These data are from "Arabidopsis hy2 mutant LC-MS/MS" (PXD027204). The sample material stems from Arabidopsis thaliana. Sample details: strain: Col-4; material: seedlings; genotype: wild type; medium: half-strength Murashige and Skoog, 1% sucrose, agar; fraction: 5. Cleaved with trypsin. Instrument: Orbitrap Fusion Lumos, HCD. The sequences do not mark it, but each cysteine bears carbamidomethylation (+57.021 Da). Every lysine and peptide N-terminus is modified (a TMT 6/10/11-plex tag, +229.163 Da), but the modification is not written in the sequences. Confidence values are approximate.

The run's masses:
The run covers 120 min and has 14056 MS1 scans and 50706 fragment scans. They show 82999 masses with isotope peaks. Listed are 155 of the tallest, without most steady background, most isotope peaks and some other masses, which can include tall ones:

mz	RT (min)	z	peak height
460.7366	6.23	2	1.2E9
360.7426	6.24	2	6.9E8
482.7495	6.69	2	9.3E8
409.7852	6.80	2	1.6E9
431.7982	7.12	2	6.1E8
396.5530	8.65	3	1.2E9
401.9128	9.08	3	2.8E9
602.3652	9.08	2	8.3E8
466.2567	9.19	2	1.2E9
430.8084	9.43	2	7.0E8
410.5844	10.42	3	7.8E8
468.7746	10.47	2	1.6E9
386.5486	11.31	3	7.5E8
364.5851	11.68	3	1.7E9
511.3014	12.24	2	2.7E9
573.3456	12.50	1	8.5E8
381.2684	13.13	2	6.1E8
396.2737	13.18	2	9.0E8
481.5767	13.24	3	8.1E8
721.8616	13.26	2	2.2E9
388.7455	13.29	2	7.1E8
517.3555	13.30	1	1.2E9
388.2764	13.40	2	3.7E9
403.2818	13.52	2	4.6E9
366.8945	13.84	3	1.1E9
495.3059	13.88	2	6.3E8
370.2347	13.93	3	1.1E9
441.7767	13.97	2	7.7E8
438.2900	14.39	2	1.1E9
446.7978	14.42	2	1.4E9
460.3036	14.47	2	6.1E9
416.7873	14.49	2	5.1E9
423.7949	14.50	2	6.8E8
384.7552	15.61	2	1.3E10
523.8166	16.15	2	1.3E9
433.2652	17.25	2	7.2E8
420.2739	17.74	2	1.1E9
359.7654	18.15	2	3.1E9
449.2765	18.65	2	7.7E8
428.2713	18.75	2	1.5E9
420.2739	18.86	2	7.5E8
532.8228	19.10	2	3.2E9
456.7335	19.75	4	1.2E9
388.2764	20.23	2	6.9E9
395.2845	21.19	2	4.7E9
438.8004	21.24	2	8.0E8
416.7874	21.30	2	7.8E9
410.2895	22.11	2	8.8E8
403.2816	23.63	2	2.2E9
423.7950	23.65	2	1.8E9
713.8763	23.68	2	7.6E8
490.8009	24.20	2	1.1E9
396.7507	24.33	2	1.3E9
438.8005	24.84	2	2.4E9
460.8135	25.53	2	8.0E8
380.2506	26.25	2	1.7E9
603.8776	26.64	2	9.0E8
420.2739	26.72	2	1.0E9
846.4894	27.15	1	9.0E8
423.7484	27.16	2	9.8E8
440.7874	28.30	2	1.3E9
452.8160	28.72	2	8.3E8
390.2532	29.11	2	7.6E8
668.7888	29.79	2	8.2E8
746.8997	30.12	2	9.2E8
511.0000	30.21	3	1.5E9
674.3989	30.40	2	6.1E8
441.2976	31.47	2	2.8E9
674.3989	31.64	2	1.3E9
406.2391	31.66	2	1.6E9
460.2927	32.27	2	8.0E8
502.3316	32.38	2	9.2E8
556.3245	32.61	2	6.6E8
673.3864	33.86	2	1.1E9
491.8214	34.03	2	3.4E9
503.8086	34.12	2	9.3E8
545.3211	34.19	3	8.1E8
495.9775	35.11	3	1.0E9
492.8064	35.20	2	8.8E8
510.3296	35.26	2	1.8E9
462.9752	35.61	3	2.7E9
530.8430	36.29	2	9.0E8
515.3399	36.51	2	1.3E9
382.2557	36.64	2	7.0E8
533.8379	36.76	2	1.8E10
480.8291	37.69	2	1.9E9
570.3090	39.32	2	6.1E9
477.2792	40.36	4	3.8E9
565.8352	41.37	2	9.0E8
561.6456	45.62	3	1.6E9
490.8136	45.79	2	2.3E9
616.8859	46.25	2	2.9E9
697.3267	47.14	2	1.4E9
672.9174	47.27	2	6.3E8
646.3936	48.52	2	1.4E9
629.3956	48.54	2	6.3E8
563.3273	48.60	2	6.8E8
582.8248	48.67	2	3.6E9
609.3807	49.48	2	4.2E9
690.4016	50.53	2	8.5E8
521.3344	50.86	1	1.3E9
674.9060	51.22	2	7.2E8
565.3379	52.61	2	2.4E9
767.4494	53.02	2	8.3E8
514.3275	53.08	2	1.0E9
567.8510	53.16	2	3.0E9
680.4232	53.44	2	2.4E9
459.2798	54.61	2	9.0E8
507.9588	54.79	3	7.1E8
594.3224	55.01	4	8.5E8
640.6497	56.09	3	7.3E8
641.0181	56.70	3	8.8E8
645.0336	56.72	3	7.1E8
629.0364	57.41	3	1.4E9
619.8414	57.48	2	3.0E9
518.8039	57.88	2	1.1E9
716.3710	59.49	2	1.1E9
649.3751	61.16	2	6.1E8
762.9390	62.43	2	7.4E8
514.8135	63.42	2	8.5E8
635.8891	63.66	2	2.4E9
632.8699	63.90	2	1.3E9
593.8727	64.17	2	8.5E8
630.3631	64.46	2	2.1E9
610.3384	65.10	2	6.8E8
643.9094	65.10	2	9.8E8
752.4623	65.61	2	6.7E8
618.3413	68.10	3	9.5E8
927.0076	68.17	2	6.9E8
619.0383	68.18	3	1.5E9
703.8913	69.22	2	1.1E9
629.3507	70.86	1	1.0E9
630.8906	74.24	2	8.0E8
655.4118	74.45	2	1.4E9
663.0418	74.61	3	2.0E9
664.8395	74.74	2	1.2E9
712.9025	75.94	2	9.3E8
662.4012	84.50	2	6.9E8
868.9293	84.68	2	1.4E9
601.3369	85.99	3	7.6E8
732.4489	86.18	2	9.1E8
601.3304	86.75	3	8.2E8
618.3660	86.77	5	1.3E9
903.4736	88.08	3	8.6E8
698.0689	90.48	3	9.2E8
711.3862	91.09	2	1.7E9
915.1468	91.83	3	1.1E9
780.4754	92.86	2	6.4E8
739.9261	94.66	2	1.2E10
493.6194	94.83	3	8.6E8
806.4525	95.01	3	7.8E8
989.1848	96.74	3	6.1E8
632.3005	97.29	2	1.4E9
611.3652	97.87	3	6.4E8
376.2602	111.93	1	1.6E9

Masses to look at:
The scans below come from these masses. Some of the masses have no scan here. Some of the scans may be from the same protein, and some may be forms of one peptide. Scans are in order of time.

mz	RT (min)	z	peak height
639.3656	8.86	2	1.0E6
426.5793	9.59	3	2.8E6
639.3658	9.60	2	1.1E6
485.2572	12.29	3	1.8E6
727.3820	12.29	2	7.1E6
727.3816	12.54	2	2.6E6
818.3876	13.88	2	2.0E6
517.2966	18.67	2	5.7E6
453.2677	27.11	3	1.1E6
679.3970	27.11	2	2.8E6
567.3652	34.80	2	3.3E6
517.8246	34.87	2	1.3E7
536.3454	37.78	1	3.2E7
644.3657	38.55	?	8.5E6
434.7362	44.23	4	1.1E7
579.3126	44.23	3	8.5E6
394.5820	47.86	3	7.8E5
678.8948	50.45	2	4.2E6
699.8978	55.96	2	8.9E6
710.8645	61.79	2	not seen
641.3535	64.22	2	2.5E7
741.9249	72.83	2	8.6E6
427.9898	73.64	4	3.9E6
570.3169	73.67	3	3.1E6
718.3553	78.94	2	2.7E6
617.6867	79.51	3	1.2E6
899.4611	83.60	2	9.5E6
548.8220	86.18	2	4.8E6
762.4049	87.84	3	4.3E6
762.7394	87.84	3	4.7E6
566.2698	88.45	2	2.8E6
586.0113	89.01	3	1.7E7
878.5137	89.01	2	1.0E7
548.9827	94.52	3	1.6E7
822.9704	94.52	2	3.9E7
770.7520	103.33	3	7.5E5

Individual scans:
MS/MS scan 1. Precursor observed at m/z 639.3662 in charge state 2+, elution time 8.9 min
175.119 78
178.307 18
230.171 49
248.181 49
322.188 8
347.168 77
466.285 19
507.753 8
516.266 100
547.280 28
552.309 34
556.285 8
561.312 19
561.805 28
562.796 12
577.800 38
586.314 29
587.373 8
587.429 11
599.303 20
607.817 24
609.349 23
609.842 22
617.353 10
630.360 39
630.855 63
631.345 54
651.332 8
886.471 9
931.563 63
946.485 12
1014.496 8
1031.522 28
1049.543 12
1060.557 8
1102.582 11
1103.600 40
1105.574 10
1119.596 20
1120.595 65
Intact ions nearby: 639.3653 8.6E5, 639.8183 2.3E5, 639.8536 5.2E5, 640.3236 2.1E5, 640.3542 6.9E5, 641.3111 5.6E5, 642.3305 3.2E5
Explained peaks:
mz,ion
175.12,y1+ +R
347.17,y3+ +DG
587.43,b1+ +K
931.56,b4+ +QTD
466.29,b4++
552.31,b6++ +DG
630.36,precursor-H2O++
630.86,precursor-NH3++
230.17,cleaved tag
Match: KQTDDGR
Assignment confidence: speculative, 30%
Not ruled out: KQDTGDR [speculative, 20%]; KQDTDGR [speculative, 10%]

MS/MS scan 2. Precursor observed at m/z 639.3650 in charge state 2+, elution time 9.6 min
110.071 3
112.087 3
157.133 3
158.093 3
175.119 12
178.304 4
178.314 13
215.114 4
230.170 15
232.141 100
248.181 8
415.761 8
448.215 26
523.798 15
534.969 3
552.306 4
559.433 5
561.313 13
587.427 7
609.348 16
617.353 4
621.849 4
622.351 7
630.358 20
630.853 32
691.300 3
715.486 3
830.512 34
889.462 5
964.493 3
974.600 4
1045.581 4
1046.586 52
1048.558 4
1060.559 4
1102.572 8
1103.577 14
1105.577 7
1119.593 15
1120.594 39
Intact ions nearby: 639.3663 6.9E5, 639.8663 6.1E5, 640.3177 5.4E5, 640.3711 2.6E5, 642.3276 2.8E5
Explained peaks:
mz,ion
175.12,y1+ +R
232.14,y2+ +G
448.22,y4+ +TD
691.30,y6+ +QD
587.43,b1+ +K
715.49,b2+ +Q
830.51,b3+ +D
1046.59,b5+ +TD
523.80,b5++
552.31,b6++ +G
158.09,y1-NH3+
215.11,y2-NH3+
559.43,a1+
630.36,precursor-H2O++
630.85,precursor-NH3++
112.09,immonium R-NH3
230.17,cleaved tag
Match: KQDTDGR
Assignment confidence: firm, 98%
Source protein: Protein DJ-1 homolog B (DJ1B, Q9MAH3)

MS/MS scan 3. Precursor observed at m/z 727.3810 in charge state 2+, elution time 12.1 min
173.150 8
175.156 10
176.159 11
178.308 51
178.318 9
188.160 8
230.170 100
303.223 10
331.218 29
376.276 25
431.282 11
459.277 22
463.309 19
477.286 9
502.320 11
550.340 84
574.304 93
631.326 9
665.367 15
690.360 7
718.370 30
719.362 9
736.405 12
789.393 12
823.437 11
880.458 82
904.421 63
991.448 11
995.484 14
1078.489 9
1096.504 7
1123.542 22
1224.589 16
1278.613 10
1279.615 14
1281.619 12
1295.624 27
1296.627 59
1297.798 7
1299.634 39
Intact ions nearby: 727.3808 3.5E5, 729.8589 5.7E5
Explained peaks:
mz,ion
376.28,y1+ +K
463.31,y2+ +S
550.34,y3+ +S
665.37,y4+ +D
736.41,y5+ +A
823.44,y6+ +S
880.46,y7+ +G
995.48,y8+ +N[+0.9840]
1123.54,y9+ +Q
331.22,b1+ +T
459.28,b2+ +Q
574.30,b3+ +N[+0.9840]
631.33,b4+ +G
789.39,b6+ +SA
904.42,b7+ +D
991.45,b8+ +S
1078.49,b9+ +S
303.22,a1+
431.28,a2+
230.17,cleaved tag
Match: TQN[+0.9840]GSADSSK
Assignment confidence: firm, 99%
Source protein: hypothetical protein (AT9943_LOCUS5034, A0A7G2E565)

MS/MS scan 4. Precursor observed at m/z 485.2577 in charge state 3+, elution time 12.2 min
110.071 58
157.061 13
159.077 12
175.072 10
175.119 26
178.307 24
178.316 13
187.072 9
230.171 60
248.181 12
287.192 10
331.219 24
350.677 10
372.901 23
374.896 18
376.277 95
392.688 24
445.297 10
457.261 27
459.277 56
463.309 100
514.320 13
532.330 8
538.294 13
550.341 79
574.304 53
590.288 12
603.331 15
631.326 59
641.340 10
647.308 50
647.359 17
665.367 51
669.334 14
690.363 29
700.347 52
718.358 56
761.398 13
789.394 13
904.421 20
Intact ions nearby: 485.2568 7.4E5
Same neutral mass as scan 3, at another charge and at about the same time. The peaks in common include that scan's b3+, b4+, b6+, b7+, y1+, y2+, y3+ and y4+.
Explained peaks:
mz,ion
376.28,y1+ +K
463.31,y2+ +S
550.34,y3+ +S
665.37,y4+ +D
331.22,b1+ +T
459.28,b2+ +Q
574.30,b3+ +N[+0.9840]
631.33,b4+ +G
718.36,b5+ +S
789.39,b6+ +A
904.42,b7+ +D
445.30,y2-H2O+
532.33,y3-H2O+
647.36,y4-H2O+
700.35,b5-H2O+
603.33,a4+
690.36,a5+
761.40,a6+
157.06,internal-SS-H2O
159.08,internal-SA
175.07,internal-SS
187.07,internal-AD
230.17,cleaved tag
Match: TQN[+0.9840]GSADSSK
Assignment confidence: firm, 99%
Source protein: hypothetical protein (AT9943_LOCUS5034, A0A7G2E565)

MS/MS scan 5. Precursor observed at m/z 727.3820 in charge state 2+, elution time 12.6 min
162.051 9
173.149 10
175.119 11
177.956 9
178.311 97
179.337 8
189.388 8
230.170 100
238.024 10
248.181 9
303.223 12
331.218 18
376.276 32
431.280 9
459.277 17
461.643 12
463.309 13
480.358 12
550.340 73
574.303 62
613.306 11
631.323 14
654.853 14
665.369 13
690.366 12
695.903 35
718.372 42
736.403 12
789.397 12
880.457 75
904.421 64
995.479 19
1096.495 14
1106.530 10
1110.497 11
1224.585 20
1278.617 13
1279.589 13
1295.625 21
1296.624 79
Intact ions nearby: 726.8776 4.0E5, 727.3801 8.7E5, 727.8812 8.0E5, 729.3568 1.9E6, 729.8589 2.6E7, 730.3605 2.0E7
The same neutral mass as scan 4, in a different charge state and at about the same time. The peaks in common include scan 4's b3+, b4+, b6+, b7+, y1+, y2+, y3+ and y4+.
Explained peaks:
mz,ion
376.28,y1+ +K
463.31,y2+ +S
550.34,y3+ +S
665.37,y4+ +D
736.40,y5+ +A
880.46,y7+ +GS
995.48,y8+ +N[+0.9840]
331.22,b1+ +T
459.28,b2+ +Q
574.30,b3+ +N[+0.9840]
631.32,b4+ +G
789.40,b6+ +SA
904.42,b7+ +D
303.22,a1+
431.28,a2+
718.37,precursor-H2O++
230.17,cleaved tag
Match: TQN[+0.9840]GSADSSK
Assignment confidence: firm, 99%
Source protein: hypothetical protein (AT9943_LOCUS5034, A0A7G2E565)

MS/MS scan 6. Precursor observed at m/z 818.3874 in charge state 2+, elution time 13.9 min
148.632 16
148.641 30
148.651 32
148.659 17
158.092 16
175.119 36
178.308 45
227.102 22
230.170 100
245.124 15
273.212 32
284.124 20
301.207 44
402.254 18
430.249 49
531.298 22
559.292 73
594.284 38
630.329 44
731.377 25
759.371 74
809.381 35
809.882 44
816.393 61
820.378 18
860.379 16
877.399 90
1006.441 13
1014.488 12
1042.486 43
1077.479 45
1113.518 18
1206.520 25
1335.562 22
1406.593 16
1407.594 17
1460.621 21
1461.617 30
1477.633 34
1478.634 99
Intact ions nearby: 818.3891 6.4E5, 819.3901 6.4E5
Explained peaks:
mz,ion
175.12,y1+ +R
594.28,y6+
820.38,y8+ +PE
877.40,y9+ +G
1006.44,y10+ +E
1077.48,y11+ +A
1206.52,y12+ +E
1335.56,y13+ +E
301.21,b1+ +A
430.25,b2+ +E
559.29,b3+ +E
630.33,b4+ +A
759.37,b5+ +E
816.39,b6+ +G
1042.49,b8+ +PE
1113.52,b9+ +A
158.09,y1-NH3+
245.12,y2-NH3+
860.38,y9-NH3+
273.21,a1+
402.25,a2+
531.30,a3+
731.38,a5+
1014.49,a8+
809.38,precursor-H2O++
227.10,internal-PE
284.12,internal-EGP
230.17,cleaved tag
809.88,precursor-H2O++ isotope
Match: AEEAEGPEASSSSR
Assignment confidence: firm, 99%
Source protein: hypothetical protein (AT9943_LOCUS21802, A0A7G2FJ54)

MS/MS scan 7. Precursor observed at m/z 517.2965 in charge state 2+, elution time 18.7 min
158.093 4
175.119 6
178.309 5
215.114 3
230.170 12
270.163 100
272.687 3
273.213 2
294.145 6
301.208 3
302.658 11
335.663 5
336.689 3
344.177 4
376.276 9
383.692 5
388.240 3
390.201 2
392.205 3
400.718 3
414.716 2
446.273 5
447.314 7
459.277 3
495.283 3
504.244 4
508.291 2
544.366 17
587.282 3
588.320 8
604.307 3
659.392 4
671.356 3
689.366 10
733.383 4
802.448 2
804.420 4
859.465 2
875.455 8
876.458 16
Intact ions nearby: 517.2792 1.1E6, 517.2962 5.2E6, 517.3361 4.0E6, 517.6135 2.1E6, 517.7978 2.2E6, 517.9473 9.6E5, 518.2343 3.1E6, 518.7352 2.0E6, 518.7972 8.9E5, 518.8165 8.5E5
Explained peaks:
mz,ion
175.12,y1+ +R
446.27,y4+ +TLG
733.38,y7+ +SAE
301.21,b1+ +A
388.24,b2+ +S
459.28,b3+ +A
588.32,b4+ +E
689.37,b5+ +T
802.45,b6+ +L
859.47,b7+ +G
158.09,y1-NH3+
215.11,y2-NH3+
671.36,b5-H2O+
273.21,a1+
508.29,precursor-H2O++
230.17,cleaved tag
Match: ASAETLGR
Assignment confidence: firm, 99%
Source protein: Inactive leucine-rich repeat receptor-like serine/threonine-protein kinase At1g60630 (At1g60630, Q84MA9)

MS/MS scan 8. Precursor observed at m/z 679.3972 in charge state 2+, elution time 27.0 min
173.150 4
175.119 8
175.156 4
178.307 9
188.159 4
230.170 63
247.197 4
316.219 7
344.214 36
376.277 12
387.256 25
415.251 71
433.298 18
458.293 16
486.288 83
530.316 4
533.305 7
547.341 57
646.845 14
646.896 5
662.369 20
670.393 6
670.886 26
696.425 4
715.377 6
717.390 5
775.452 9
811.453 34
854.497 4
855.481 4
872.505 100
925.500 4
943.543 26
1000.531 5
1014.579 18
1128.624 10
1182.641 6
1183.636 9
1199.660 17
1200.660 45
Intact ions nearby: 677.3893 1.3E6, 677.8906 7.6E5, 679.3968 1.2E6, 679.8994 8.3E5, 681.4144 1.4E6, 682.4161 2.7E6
Explained peaks:
mz,ion
376.28,y1+ +K
433.30,y2+ +G
547.34,y3+ +N
662.37,y4+ +D
775.45,y5+ +L
872.51,y6+ +P
943.54,y7+ +A
1014.58,y8+ +A
344.21,b1+ +N
415.25,b2+ +A
486.29,b3+ +A
696.43,b5+ +PL
811.45,b6+ +D
925.50,b7+ +N
530.32,y3-NH3+
854.50,y6-H2O+
855.48,y6-NH3+
316.22,a1+
387.26,a2+
458.29,a3+
670.39,precursor-H2O++
670.89,precursor-NH3++
230.17,cleaved tag
Match: NAAPLDNGK
Assignment confidence: firm, 99%
Source protein: hypothetical protein (AT9943_LOCUS5034, A0A7G2E565)

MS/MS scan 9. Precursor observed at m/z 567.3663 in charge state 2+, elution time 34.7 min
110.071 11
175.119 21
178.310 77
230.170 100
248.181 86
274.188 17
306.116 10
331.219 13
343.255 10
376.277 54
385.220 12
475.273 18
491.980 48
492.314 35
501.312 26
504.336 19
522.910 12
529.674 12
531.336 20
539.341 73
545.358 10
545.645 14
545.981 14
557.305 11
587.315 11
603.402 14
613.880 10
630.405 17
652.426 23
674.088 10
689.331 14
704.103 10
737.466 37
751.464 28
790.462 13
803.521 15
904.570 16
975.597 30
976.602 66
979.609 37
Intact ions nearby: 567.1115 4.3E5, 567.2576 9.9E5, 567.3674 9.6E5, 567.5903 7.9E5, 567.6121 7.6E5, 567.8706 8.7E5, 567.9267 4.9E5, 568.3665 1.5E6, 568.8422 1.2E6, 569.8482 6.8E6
Explained peaks: nothing assigned
Match: no confident match

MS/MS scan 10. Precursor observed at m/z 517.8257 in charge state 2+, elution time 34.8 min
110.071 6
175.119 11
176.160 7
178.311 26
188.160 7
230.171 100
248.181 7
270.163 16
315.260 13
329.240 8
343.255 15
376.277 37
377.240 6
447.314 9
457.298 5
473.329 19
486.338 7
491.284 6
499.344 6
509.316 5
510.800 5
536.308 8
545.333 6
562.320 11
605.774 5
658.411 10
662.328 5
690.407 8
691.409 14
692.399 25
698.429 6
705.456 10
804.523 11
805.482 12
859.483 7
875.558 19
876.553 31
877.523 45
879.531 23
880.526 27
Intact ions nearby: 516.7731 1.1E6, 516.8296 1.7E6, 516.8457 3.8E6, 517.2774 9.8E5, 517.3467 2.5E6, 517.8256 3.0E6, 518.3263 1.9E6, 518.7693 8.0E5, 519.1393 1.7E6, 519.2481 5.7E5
Explained peaks: nothing assigned
Match: no peptide assigned

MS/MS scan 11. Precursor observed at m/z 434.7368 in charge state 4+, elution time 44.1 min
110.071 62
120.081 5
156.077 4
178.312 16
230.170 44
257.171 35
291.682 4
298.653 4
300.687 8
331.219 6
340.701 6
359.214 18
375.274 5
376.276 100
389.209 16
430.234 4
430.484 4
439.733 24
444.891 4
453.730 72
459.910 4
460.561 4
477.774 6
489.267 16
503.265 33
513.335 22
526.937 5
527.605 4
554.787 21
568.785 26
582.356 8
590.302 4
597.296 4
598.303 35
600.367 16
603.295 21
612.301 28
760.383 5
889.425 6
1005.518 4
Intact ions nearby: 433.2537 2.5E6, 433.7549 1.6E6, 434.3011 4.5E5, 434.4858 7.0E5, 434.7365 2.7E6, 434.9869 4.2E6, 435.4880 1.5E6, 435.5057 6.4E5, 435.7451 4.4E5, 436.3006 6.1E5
Explained peaks:
mz,ion
376.28,y1+ +K
513.34,y2+ +H
257.17,y2++
600.37,y3+ +S
300.69,y3++
459.91,y9+++
359.21,b1+ +E
389.21,b4++ +FRD
453.73,b5++ +E
1005.52,b6+ +V
503.27,b6++
568.79,b7++ +M
612.30,b8++ +S
582.36,y3-H2O+
291.68,y3-H2O++
760.38,b4-NH3+
889.43,b5-NH3+
603.30,b8-H2O++
331.22,a1+
430.23,precursor-H2O++++
110.07,immonium H
120.08,immonium F
230.17,cleaved tag
430.48,precursor-H2O++++ isotope
Match: EFRDEVMSHK
Assignment confidence: firm, 99%
Source protein: Phospholipase A1-IIdelta (At2g42690, Q9SJI7)

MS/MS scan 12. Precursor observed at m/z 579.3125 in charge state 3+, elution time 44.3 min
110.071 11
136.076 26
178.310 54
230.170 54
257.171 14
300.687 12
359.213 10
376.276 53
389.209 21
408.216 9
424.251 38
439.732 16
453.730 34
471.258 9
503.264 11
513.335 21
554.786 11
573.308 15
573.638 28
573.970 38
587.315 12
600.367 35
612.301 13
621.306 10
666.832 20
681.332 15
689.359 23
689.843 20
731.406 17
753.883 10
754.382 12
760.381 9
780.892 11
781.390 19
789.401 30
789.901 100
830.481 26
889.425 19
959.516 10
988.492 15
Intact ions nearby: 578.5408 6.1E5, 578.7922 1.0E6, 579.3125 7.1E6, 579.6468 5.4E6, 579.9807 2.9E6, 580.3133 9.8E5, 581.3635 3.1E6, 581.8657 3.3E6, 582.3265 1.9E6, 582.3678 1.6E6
The same neutral mass as scan 11, in a different charge state and at about the same time. Shared peaks include scan 11's b5++, b6++, b8++, y1+, y2+, y2++, y3+ and y3++.
Explained peaks:
mz,ion
376.28,y1+ +K
513.34,y2+ +H
257.17,y2++
600.37,y3+ +S
300.69,y3++
731.41,y4+ +M
830.48,y5+ +V
959.52,y6+ +E
689.36,y9++ +FRD
359.21,b1+ +E
389.21,b4++ +FRD
453.73,b5++ +E
503.26,b6++ +V
612.30,b8++ +MS
471.26,y6-H2O++
760.38,b4-NH3+
889.43,b5-NH3+
988.49,b6-NH3+
573.31,precursor-H2O+++
573.64,precursor-NH3+++
110.07,immonium H
230.17,cleaved tag
573.97,precursor-NH3+++ isotope
Match: EFRDEVMSHK
Assignment confidence: firm, 99%
Source protein: Phospholipase A1-IIdelta (At2g42690, Q9SJI7)

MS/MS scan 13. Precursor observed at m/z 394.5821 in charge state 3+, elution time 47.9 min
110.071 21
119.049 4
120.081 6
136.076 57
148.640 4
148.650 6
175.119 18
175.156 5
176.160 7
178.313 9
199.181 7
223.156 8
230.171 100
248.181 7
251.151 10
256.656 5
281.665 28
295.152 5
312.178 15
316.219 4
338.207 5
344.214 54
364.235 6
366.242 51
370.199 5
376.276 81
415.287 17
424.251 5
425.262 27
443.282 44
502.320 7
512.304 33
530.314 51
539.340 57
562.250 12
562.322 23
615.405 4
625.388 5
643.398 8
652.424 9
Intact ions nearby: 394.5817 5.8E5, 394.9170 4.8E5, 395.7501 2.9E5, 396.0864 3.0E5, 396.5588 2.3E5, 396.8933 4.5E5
Explained peaks:
mz,ion
376.28,y1+ +K
539.34,y2+ +Y
652.42,y3+ +L
530.31,b4+
643.40,b5+ +L
512.30,b4-H2O+
625.39,b5-H2O+
502.32,a4+
615.41,a5+
136.08,immonium Y
230.17,cleaved tag
Match: TAGALYK
Assignment confidence: tentative, 40%
Source protein: Uncharacterized protein At4g04980 (At4g04980, Q1PEB4), if the peptide is right

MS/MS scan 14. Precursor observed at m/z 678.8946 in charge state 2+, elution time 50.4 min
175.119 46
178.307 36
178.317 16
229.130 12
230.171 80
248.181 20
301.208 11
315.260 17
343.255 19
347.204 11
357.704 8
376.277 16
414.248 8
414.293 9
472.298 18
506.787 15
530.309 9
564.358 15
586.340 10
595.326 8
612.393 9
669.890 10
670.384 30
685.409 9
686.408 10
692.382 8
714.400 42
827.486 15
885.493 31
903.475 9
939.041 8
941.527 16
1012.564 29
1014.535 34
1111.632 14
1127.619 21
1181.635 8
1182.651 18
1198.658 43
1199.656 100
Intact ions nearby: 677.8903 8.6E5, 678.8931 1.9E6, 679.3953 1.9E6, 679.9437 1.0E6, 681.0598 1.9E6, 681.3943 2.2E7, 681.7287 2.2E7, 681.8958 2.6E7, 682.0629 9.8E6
Explained peaks:
mz,ion
175.12,y1+ +R
530.31,y5+
885.49,y8+ +NQI
1014.54,y9+ +E
343.26,b1+ +L
472.30,b2+ +E
586.34,b3+ +N
714.40,b4+ +Q
827.49,b5+ +I
941.53,b6+ +N
1012.56,b7+ +A
1111.63,b8+ +V
229.13,y2-NH3+
315.26,a1+
686.41,a4+
669.89,precursor-H2O++
670.38,precursor-NH3++
230.17,cleaved tag
Match: LENQINAVAR
Assignment confidence: firm, 99%
Source protein: hypothetical protein (AT9943_LOCUS8960, A0A7G2EF38)

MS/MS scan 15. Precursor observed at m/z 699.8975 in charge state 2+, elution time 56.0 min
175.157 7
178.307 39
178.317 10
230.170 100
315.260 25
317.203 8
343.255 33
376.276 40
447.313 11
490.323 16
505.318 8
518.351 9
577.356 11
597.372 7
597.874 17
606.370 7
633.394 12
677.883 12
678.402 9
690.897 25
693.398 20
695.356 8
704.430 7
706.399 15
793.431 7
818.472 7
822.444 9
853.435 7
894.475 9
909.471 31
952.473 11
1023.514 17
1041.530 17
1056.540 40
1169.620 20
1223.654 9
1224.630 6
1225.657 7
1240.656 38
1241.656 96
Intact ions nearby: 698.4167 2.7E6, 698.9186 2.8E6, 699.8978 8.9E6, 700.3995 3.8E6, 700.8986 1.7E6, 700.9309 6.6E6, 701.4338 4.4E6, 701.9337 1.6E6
Explained peaks:
mz,ion
376.28,y1+ +K
505.32,y2+ +E
606.37,y3+ +T
693.40,y4+ +S
822.44,y5+ +E
909.47,y6+ +S
1056.54,y7+ +F
343.26,b1+ +L
490.32,b2+ +F
577.36,b3+ +S
706.40,b4+ +E
793.43,b5+ +S
894.48,b6+ +T
1023.51,b7+ +E
315.26,a1+
678.40,a4+
690.90,precursor-H2O++
230.17,cleaved tag
Match: LFSESTEK
Assignment confidence: firm, 99%
Source protein: Exocyst complex component SEC8 (SEC8, Q93YU5)

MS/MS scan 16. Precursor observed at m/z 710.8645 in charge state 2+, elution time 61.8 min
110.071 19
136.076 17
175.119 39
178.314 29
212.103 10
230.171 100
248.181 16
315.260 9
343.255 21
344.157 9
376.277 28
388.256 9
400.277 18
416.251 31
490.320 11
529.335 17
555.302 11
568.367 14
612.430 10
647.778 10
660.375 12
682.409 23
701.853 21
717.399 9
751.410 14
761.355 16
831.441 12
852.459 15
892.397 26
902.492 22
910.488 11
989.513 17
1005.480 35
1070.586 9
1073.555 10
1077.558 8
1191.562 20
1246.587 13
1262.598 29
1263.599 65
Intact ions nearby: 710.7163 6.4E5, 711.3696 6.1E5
Explained peaks:
mz,ion
175.12,y1+ +R
761.36,y8+
892.40,y9+ +M
1005.48,y10+ +L
416.25,b1+ +W
529.34,b2+ +L
660.38,b3+ +M
717.40,b4+ +G
831.44,b5+ +N
989.51,b7+ +AS
344.16,y3-NH3+
388.26,a1+
701.85,precursor-H2O++
230.17,cleaved tag
Match: WLMGNASAGER
Assignment confidence: firm, 99%
Source protein: Probable acyl-CoA dehydrogenase IBR3 (IBR3, Q8RWZ3)

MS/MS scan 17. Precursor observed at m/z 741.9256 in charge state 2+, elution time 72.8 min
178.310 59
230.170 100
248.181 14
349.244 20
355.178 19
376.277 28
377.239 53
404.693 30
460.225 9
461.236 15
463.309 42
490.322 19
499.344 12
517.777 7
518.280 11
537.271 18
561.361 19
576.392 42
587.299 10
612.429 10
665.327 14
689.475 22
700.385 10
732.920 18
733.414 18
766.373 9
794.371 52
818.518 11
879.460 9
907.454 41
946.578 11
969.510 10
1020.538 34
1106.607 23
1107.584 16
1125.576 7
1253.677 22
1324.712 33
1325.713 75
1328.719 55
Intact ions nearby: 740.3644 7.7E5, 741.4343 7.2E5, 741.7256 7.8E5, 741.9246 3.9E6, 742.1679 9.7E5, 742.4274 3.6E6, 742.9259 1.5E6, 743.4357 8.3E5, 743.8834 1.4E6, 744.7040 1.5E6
Explained peaks:
mz,ion
376.28,y1+ +K
463.31,y2+ +S
576.39,y3+ +L
689.48,y4+ +I
818.52,y5+ +E
946.58,y6+ +Q
1106.61,y7+ +C
377.24,b1+ +F
537.27,b2+ +C
665.33,b3+ +Q
794.37,b4+ +E
907.45,b5+ +I
1020.54,b6+ +L
349.24,a1+
766.37,a4+
879.46,a5+
732.92,precursor-H2O++
733.41,precursor-NH3++
230.17,cleaved tag
Match: FCQEILSK
Assignment confidence: firm, 99%
Source protein: NADH kinase (NADK3, Q500Y9)

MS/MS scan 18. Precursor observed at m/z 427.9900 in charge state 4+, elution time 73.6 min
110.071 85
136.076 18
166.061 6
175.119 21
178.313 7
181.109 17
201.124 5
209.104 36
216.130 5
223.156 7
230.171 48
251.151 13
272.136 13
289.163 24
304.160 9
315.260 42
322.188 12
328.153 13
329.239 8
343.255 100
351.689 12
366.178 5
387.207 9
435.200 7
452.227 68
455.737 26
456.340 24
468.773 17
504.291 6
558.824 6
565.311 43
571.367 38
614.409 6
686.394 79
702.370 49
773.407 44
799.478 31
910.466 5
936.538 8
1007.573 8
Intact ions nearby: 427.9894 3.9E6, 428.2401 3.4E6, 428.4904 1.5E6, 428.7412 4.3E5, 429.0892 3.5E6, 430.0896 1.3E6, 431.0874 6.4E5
Explained peaks:
mz,ion
175.12,y1+ +R
289.16,y2+ +N
452.23,y3+ +Y
565.31,y4+ +L
702.37,y5+ +H
351.69,y5++
773.41,y6+ +A
387.21,y6++
910.47,y7+ +H
455.74,y7++
304.16,y7+++
343.26,b1+ +I
456.34,b2+ +L
571.37,b3+ +D
686.39,b4+ +D
799.48,b5+ +L
936.54,b6+ +H
468.77,b6++
1007.57,b7+ +A
504.29,b7++
272.14,y2-NH3+
435.20,y3-NH3+
315.26,a1+
181.11,internal-HA-CO
209.10,internal-HA
223.16,internal-LH-CO
251.15,internal-LH
322.19,internal-LHA
366.18,internal-DLH
110.07,immonium H
136.08,immonium Y
230.17,cleaved tag
Match: ILDDLHAHLYNR
Assignment confidence: firm, 99%
Source protein: Exocyst complex component SEC8 (SEC8, Q93YU5)

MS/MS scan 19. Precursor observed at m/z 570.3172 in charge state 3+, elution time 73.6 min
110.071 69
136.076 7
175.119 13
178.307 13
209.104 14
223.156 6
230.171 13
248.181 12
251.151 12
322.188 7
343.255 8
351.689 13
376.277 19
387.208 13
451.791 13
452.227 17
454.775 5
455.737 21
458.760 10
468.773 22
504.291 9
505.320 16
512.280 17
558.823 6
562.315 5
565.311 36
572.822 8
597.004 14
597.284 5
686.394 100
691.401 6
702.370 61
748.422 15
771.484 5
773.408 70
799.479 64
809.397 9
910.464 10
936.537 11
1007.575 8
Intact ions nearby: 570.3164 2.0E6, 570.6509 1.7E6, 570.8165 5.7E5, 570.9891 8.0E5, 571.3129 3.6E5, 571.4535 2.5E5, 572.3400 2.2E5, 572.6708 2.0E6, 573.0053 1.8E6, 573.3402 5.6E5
Same neutral mass as scan 18, at another charge and at about the same time. Shared peaks include scan 18's y3+, y4+, y5+, y5++, y6+, y6++, y7+ and y7++.
Explained peaks:
mz,ion
175.12,y1+ +R
452.23,y3+ +YN
565.31,y4+ +L
702.37,y5+ +H
351.69,y5++
773.41,y6+ +A
387.21,y6++
910.46,y7+ +H
455.74,y7++
512.28,y8++ +L
343.26,b1+ +I
686.39,b4+ +LDD
799.48,b5+ +L
936.54,b6+ +H
468.77,b6++
1007.58,b7+ +A
504.29,b7++
572.82,b8++ +H
771.48,a5+
209.10,internal-HA
223.16,internal-LH-CO
251.15,internal-LH
322.19,internal-LHA
110.07,immonium H
136.08,immonium Y
230.17,cleaved tag
Match: ILDDLHAHLYNR
Assignment confidence: firm, 99%
Source protein: Exocyst complex component SEC8 (SEC8, Q93YU5)

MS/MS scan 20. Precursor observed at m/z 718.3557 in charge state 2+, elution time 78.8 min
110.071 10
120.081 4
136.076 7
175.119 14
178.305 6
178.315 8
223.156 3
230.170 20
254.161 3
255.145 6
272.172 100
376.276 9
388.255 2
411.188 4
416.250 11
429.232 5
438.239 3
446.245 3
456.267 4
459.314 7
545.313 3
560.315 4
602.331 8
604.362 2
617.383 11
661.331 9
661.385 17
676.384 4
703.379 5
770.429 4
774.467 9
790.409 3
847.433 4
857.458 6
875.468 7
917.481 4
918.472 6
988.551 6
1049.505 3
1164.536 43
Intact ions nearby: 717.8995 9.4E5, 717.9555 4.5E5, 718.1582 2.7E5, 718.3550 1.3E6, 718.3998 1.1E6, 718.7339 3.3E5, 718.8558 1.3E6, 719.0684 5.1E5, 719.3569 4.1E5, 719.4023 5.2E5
Explained peaks:
mz,ion
175.12,y1+ +R
272.17,y2+ +P
416.25,b1+ +W
602.33,b2+ +W
703.38,b3+ +T
790.41,b4+ +S
847.43,b5+ +G
918.47,b6+ +A
1049.51,b7+ +M
1164.54,b8+ +D
254.16,y2-H2O+
255.15,y2-NH3+
388.26,a1+
230.17,cleaved tag
Match: WWTSGAMDPR
Assignment confidence: firm, 99%
Source protein: Probable acyl-CoA dehydrogenase IBR3 (IBR3, Q8RWZ3)

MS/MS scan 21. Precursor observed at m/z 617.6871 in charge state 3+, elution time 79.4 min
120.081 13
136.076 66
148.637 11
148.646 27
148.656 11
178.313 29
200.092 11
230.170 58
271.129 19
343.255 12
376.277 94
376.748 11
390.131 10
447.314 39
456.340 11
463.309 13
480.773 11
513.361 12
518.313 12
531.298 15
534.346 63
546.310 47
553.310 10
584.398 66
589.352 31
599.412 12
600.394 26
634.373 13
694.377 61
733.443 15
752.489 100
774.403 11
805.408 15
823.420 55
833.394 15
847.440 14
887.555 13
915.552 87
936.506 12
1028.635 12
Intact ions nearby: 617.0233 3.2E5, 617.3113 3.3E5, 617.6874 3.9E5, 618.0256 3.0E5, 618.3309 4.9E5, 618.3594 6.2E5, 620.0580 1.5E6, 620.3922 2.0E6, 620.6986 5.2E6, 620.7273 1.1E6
Explained peaks:
mz,ion
376.28,y1+ +K
447.31,y2+ +A
534.35,y3+ +S
694.38,y4+ +C
823.42,y5+ +E
936.51,y6+ +I
343.26,b1+ +L
456.34,b2+ +I
513.36,b3+ +G
584.40,b4+ +A
752.49,b6+ +PA
915.55,b7+ +Y
1028.64,b8+ +I
805.41,y5-H2O+
887.56,a7+
136.08,immonium Y
230.17,cleaved tag
Match: LIGAPAYIECSAK
Assignment confidence: firm, 99%
Source protein: Rac-like GTP-binding protein ARAC3 (ARAC3, Q38912)

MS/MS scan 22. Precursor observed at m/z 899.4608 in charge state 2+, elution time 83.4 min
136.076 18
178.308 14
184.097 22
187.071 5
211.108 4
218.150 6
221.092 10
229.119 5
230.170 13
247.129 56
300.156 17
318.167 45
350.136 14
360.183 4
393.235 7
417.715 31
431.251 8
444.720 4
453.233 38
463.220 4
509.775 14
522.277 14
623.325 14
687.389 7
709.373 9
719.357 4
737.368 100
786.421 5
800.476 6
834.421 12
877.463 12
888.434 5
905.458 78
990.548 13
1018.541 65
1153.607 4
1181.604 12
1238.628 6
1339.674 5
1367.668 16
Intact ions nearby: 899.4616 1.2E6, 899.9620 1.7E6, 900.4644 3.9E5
Explained peaks: nothing assigned
Match: none found

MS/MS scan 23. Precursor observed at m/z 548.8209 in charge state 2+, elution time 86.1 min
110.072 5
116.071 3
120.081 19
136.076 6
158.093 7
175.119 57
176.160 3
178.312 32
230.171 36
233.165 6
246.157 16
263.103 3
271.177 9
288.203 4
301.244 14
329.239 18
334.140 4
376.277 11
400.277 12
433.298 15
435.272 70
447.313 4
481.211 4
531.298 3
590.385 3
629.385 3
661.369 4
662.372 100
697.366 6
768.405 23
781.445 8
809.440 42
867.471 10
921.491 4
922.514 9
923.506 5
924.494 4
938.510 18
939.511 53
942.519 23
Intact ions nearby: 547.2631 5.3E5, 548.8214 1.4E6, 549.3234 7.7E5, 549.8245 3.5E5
Explained peaks:
mz,ion
175.12,y1+ +R
288.20,y2+ +I
435.27,y3+ +F
697.37,y5+ +FD
768.41,y6+ +A
329.24,b1+ +V
400.28,b2+ +A
662.37,b4+ +FD
809.44,b5+ +F
158.09,y1-NH3+
271.18,y2-NH3+
301.24,a1+
781.45,a5+
263.10,internal-FD
334.14,internal-AFD
481.21,internal-AFDF
120.08,immonium F
230.17,cleaved tag
Match: VAFDFIR
Assignment confidence: good, 95%
Source protein: hypothetical protein (AT9943_LOCUS8960, A0A7G2EF38)

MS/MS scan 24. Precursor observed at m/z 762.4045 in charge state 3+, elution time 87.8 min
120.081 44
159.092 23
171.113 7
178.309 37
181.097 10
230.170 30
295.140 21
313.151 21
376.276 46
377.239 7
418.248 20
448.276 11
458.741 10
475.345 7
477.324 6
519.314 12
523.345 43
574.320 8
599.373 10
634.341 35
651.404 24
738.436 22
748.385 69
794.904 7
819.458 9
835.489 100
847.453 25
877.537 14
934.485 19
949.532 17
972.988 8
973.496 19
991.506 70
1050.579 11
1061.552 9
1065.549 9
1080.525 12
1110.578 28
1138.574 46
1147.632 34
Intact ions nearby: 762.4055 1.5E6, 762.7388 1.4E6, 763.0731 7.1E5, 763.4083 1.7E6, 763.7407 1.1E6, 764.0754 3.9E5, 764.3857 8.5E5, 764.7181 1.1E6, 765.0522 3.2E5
Explained peaks:
mz,ion
376.28,y1+ +K
523.35,y2+ +F
651.40,y3+ +Q
738.44,y4+ +S
835.49,y5+ +P
418.25,y5++
949.53,y6+ +N
1050.58,y7+ +T
1147.63,y8+ +P
574.32,y8++
377.24,b1+ +F
448.28,b2+ +A
519.31,b3+ +A
634.34,b4+ +D
748.39,b5+ +N
847.45,b6+ +V
934.49,b7+ +S
991.51,b8+ +G
1138.57,b9+ +F
973.50,b8-H2O+
819.46,a6+
1110.58,a9+
295.14,internal-PTN-H2O
313.15,internal-PTN
120.08,immonium F
230.17,cleaved tag
Match: FAADNVSGFPTNPSQFK
Assignment confidence: firm, 99%
Source protein: Probable acyl-CoA dehydrogenase IBR3 (IBR3, Q8RWZ3)

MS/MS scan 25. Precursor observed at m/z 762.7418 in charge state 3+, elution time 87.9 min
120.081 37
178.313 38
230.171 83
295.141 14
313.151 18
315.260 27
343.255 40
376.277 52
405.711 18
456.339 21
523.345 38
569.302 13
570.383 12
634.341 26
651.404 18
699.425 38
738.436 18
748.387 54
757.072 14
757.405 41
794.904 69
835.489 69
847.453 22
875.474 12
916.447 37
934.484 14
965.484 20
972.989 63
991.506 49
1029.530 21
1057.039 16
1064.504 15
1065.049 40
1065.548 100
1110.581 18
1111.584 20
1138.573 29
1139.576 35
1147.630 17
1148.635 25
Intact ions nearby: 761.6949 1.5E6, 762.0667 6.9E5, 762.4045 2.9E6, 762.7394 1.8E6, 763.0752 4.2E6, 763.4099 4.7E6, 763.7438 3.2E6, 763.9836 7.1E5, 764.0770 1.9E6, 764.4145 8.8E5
Explained peaks:
mz,ion
376.28,y1+ +K
523.35,y2+ +F
651.40,y3+ +Q
738.44,y4+ +S
835.49,y5+ +P
1147.63,y8+ +PTN
634.34,b4+
748.39,b5+ +N
847.45,b6+ +V
934.48,b7+ +S
991.51,b8+ +G
1138.57,b9+ +F
1110.58,a9+
295.14,internal-PTN-H2O
313.15,internal-PTN
120.08,immonium F
230.17,cleaved tag
1111.58,a9+ isotope
1139.58,b9+ isotope
1148.64,y8+ isotope
Match: FAADNVSGFPTNPSQFK isolated at M+1
Assignment confidence: firm, 99%
Source protein: Probable acyl-CoA dehydrogenase IBR3 (IBR3, Q8RWZ3)

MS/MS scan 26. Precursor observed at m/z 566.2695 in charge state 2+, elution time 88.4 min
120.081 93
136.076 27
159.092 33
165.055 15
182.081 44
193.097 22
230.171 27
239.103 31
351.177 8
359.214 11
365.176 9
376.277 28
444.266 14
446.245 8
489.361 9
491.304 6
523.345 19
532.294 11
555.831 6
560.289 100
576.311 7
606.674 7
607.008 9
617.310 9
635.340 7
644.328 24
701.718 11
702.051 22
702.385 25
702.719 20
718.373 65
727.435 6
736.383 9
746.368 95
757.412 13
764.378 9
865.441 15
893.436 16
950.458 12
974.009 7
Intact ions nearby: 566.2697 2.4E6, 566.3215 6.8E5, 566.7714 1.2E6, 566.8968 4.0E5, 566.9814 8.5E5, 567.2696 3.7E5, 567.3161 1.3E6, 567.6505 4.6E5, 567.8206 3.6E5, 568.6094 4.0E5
Explained peaks:
mz,ion
182.08,y1+ +Y
239.10,y2+ +G
359.21,b1+ +E
446.25,b2+ +S
560.29,b3+ +N
746.37,b4+ +W
893.44,b5+ +F
950.46,b6+ +G
532.29,a3+
718.37,a4+
865.44,a5+
120.08,immonium F
136.08,immonium Y
159.09,immonium W
230.17,cleaved tag
Match: ESNWFGY
Assignment confidence: firm, 99%
Source protein: Phospholipase A1-IIdelta (At2g42690, Q9SJI7)

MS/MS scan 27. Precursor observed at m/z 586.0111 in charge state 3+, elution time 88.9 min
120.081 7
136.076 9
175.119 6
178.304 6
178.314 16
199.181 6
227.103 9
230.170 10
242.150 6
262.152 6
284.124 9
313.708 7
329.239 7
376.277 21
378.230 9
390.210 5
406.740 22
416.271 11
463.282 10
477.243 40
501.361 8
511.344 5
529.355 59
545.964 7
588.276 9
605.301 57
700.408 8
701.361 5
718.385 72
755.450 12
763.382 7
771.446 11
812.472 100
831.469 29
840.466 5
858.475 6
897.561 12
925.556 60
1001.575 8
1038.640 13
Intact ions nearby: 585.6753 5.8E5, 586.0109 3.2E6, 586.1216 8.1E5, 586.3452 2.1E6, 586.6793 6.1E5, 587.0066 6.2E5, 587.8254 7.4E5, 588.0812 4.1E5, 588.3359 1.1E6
Explained peaks:
mz,ion
175.12,y1+ +R
262.15,y2+ +S
390.21,y3+ +Q
477.24,y4+ +S
605.30,y5+ +Q
718.39,y6+ +L
831.47,y7+ +L
1001.58,y9+ +GL
329.24,b1+ +V
416.27,b2+ +S
529.36,b3+ +L
755.45,b5+ +PE
812.47,b6+ +G
925.56,b7+ +L
1038.64,b8+ +L
588.28,y5-NH3+
701.36,y6-NH3+
511.34,b3-H2O+
501.36,a3+
897.56,a7+
227.10,internal-PE
242.15,internal-LQ
284.12,internal-PEG
230.17,cleaved tag
Match: VSLPEGLLLQSQSR
Assignment confidence: firm, 99%
Source protein: Phospholipase A1-IIdelta (At2g42690, Q9SJI7)

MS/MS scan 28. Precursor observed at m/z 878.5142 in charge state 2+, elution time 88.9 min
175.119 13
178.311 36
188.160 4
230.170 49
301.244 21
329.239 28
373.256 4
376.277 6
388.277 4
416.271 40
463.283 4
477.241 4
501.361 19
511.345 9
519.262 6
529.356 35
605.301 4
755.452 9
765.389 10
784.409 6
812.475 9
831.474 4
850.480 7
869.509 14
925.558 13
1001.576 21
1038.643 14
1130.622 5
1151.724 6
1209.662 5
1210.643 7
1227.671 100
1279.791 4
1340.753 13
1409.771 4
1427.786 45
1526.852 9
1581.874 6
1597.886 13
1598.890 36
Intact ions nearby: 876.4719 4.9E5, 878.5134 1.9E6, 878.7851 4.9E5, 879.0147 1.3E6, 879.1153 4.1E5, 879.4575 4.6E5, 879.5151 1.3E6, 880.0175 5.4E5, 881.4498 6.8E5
The same neutral mass as scan 27, in a different charge state and at about the same time. Shared peaks include scan 27's b6+, b7+, b8+, y1+, y4+, y5+, y7+ and y9+.
Explained peaks:
mz,ion
175.12,y1+ +R
477.24,y4+ +SQS
605.30,y5+ +Q
831.47,y7+ +LL
1001.58,y9+ +GL
1130.62,y10+ +E
1227.67,y11+ +P
1340.75,y12+ +L
1427.79,y13+ +S
329.24,b1+ +V
416.27,b2+ +S
529.36,b3+ +L
755.45,b5+ +PE
812.48,b6+ +G
925.56,b7+ +L
1038.64,b8+ +L
1151.72,b9+ +L
1279.79,b10+ +Q
1209.66,y11-H2O+
1210.64,y11-NH3+
1409.77,y13-H2O+
511.35,b3-H2O+
301.24,a1+
388.28,a2+
501.36,a3+
869.51,precursor-H2O++
230.17,cleaved tag
Match: VSLPEGLLLQSQSR
Assignment confidence: firm, 99%
Source protein: Phospholipase A1-IIdelta (At2g42690, Q9SJI7)

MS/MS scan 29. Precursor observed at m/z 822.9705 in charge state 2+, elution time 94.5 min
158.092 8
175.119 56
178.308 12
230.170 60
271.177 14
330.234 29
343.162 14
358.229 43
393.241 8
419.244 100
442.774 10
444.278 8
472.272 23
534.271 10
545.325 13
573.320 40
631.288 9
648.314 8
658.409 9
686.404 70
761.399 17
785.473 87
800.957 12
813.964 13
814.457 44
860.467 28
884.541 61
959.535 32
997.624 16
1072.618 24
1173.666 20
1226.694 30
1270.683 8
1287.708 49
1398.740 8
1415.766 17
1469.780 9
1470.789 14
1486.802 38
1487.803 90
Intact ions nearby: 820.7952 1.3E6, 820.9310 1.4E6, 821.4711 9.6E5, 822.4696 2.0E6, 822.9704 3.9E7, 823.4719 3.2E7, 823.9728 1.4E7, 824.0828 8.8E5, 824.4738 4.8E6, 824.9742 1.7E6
Explained peaks:
mz,ion
175.12,y1+ +R
419.24,y3+ +ML
534.27,y4+ +D
648.31,y5+ +N
761.40,y6+ +L
860.47,y7+ +V
959.54,y8+ +V
1072.62,y9+ +L
1173.67,y10+ +T
1287.71,y11+ +N
358.23,b1+ +Q
472.27,b2+ +N
573.32,b3+ +T
686.40,b4+ +L
785.47,b5+ +V
884.54,b6+ +V
997.62,b7+ +L
1226.69,b9+ +ND
158.09,y1-NH3+
271.18,y2-NH3+
631.29,y5-NH3+
1270.68,y11-NH3+
330.23,a1+
444.28,a2+
545.33,a3+
658.41,a4+
813.96,precursor-H2O++
814.46,precursor-NH3++
343.16,internal-LND
230.17,cleaved tag
Match: QNTLVVLNDMLR
Assignment confidence: firm, 99%
Source protein: hypothetical protein (AT9943_LOCUS5034, A0A7G2E565)

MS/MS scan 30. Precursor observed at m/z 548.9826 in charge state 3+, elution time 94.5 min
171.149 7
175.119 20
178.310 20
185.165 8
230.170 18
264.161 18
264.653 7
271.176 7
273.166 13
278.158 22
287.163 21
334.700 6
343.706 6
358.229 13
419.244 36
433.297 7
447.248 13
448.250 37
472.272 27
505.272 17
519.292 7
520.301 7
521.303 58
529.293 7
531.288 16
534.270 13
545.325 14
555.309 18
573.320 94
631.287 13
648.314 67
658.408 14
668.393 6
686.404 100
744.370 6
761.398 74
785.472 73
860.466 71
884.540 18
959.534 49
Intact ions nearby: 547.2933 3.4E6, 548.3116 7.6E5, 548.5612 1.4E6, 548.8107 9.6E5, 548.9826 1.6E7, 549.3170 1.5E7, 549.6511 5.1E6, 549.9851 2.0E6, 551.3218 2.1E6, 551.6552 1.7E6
The same neutral mass as scan 29, at another charge and at about the same time. The peaks in common include scan 29's b6+, y1+, y3+, y4+, y5+, y6+, y7+ and y8+.
Explained peaks:
mz,ion
175.12,y1+ +R
419.24,y3+ +ML
534.27,y4+ +D
648.31,y5+ +N
761.40,y6+ +L
860.47,y7+ +V
959.53,y8+ +V
358.23,b1+ +Q
472.27,b2+ +N
573.32,b3+ +T
686.40,b4+ +L
785.47,b5+ +V
884.54,b6+ +V
271.18,y2-NH3+
631.29,y5-NH3+
744.37,y6-NH3+
555.31,b3-H2O+
668.39,b4-H2O+
545.33,a3+
658.41,a4+
230.17,cleaved tag
Match: QNTLVVLNDMLR
Assignment confidence: firm, 99%
Source protein: hypothetical protein (AT9943_LOCUS5034, A0A7G2E565)

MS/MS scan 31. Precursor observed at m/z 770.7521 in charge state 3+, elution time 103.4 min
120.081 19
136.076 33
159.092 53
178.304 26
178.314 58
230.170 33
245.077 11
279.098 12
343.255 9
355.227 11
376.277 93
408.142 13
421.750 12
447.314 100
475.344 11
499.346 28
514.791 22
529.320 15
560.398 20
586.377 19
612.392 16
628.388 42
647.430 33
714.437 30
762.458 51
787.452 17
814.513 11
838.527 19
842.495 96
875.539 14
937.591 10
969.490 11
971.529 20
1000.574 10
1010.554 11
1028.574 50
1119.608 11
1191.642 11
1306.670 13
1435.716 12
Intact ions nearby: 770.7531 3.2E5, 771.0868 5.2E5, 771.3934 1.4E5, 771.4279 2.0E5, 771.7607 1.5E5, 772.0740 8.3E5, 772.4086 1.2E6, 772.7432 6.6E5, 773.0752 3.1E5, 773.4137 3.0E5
Explained peaks:
mz,ion
376.28,y1+ +K
447.31,y2+ +A
560.40,y3+ +L
647.43,y4+ +S
762.46,y5+ +D
875.54,y6+ +L
1119.61,y8+ +DE
343.26,b1+ +I
499.35,b3+ +GV
586.38,b4+ +S
714.44,b5+ +Q
842.50,b6+ +Q
1028.57,b7+ +W
1191.64,b8+ +Y
1306.67,b9+ +D
1435.72,b10+ +E
1000.57,a7+
245.08,internal-DE
279.10,internal-YD
408.14,internal-YDE
136.08,immonium Y
159.09,immonium W
230.17,cleaved tag
Match: IGVSQQWYDELDSLAK
Assignment confidence: firm, 99%
Source protein: NHL domain-containing protein (EMB1974, F4JD91)

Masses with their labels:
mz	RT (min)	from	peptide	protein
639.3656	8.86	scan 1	KQTDDGR (only a guess)	-
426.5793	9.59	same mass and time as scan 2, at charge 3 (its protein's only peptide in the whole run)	KQDTDGR	DJ1B (rests on one peptide)
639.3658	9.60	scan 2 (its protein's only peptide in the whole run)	KQDTDGR	DJ1B (rests on one peptide)
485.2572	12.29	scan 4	TQN[+0.9840]GSADSSK	hypothetical protein (A0A7G2E565)
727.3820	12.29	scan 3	TQN[+0.9840]GSADSSK	hypothetical protein (A0A7G2E565)
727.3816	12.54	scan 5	TQN[+0.9840]GSADSSK	hypothetical protein (A0A7G2E565)
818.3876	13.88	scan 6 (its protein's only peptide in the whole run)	AEEAEGPEASSSSR	hypothetical protein (A0A7G2FJ54) (rests on one peptide)
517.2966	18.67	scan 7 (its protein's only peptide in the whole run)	ASAETLGR	At1g60630 (rests on one peptide)
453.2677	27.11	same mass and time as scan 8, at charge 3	NAAPLDNGK	hypothetical protein (A0A7G2E565)
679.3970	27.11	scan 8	NAAPLDNGK	hypothetical protein (A0A7G2E565)
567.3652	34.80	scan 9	unassigned	-
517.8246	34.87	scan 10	unassigned	-
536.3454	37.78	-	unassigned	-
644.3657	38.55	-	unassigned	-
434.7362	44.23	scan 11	EFRDEVMSHK	At2g42690
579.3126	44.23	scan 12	EFRDEVMSHK	At2g42690
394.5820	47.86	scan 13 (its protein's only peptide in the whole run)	TAGALYK (only a guess)	At4g04980, if the peptide is right (rests on one peptide)
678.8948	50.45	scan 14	LENQINAVAR	hypothetical protein (A0A7G2EF38)
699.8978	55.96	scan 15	LFSESTEK	SEC8
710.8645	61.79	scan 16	WLMGNASAGER	IBR3
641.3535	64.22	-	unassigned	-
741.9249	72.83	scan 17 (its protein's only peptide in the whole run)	FCQEILSK	NADK3 (rests on one peptide)
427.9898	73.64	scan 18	ILDDLHAHLYNR	SEC8
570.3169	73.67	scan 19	ILDDLHAHLYNR	SEC8
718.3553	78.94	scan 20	WWTSGAMDPR	IBR3
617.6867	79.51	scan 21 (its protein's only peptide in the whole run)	LIGAPAYIECSAK	ARAC3 (rests on one peptide)
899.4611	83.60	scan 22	unassigned	-
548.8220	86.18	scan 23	VAFDFIR	hypothetical protein (A0A7G2EF38)
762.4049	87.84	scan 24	FAADNVSGFPTNPSQFK	IBR3
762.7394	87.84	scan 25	FAADNVSGFPTNPSQFK isolated at M+1	IBR3
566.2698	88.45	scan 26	ESNWFGY	At2g42690
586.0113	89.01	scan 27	VSLPEGLLLQSQSR	At2g42690
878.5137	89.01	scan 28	VSLPEGLLLQSQSR	At2g42690
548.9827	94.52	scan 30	QNTLVVLNDMLR	hypothetical protein (A0A7G2E565)
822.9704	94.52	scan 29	QNTLVVLNDMLR	hypothetical protein (A0A7G2E565)
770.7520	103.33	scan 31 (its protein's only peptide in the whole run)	IGVSQQWYDELDSLAK	NHL domain-containing protein (F4JD91) (rests on one peptide)

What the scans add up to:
- Scans 3, 4, 5, 8, 29 and 30: 3 peptides of hypothetical protein (AT9943_LOCUS5034, A0A7G2E565). These scans cover residues 92-103, 157-165 and 356-365 of its 439 residues.
- Scans 11, 12, 26, 27 and 28: 3 peptides of Phospholipase A1-IIdelta (At2g42690, Q9SJI7). These scans cover residues 89-102, 108-114 and 276-285 of its 412 residues.
- Scans 14 and 23: 2 peptides of hypothetical protein (AT9943_LOCUS8960, A0A7G2EF38). These scans cover residues 677-683 and 734-743 of its 893 residues.
- Scans 15, 18 and 19: 2 peptides of Exocyst complex component SEC8 (SEC8, Q93YU5). These scans cover residues 89-96 and 200-211 of its 1053 residues.
- Scans 16, 20, 24 and 25: 3 peptides of Probable acyl-CoA dehydrogenase IBR3 (IBR3, Q8RWZ3). These scans cover residues 26-42, 340-350 and 588-597 of its 824 residues.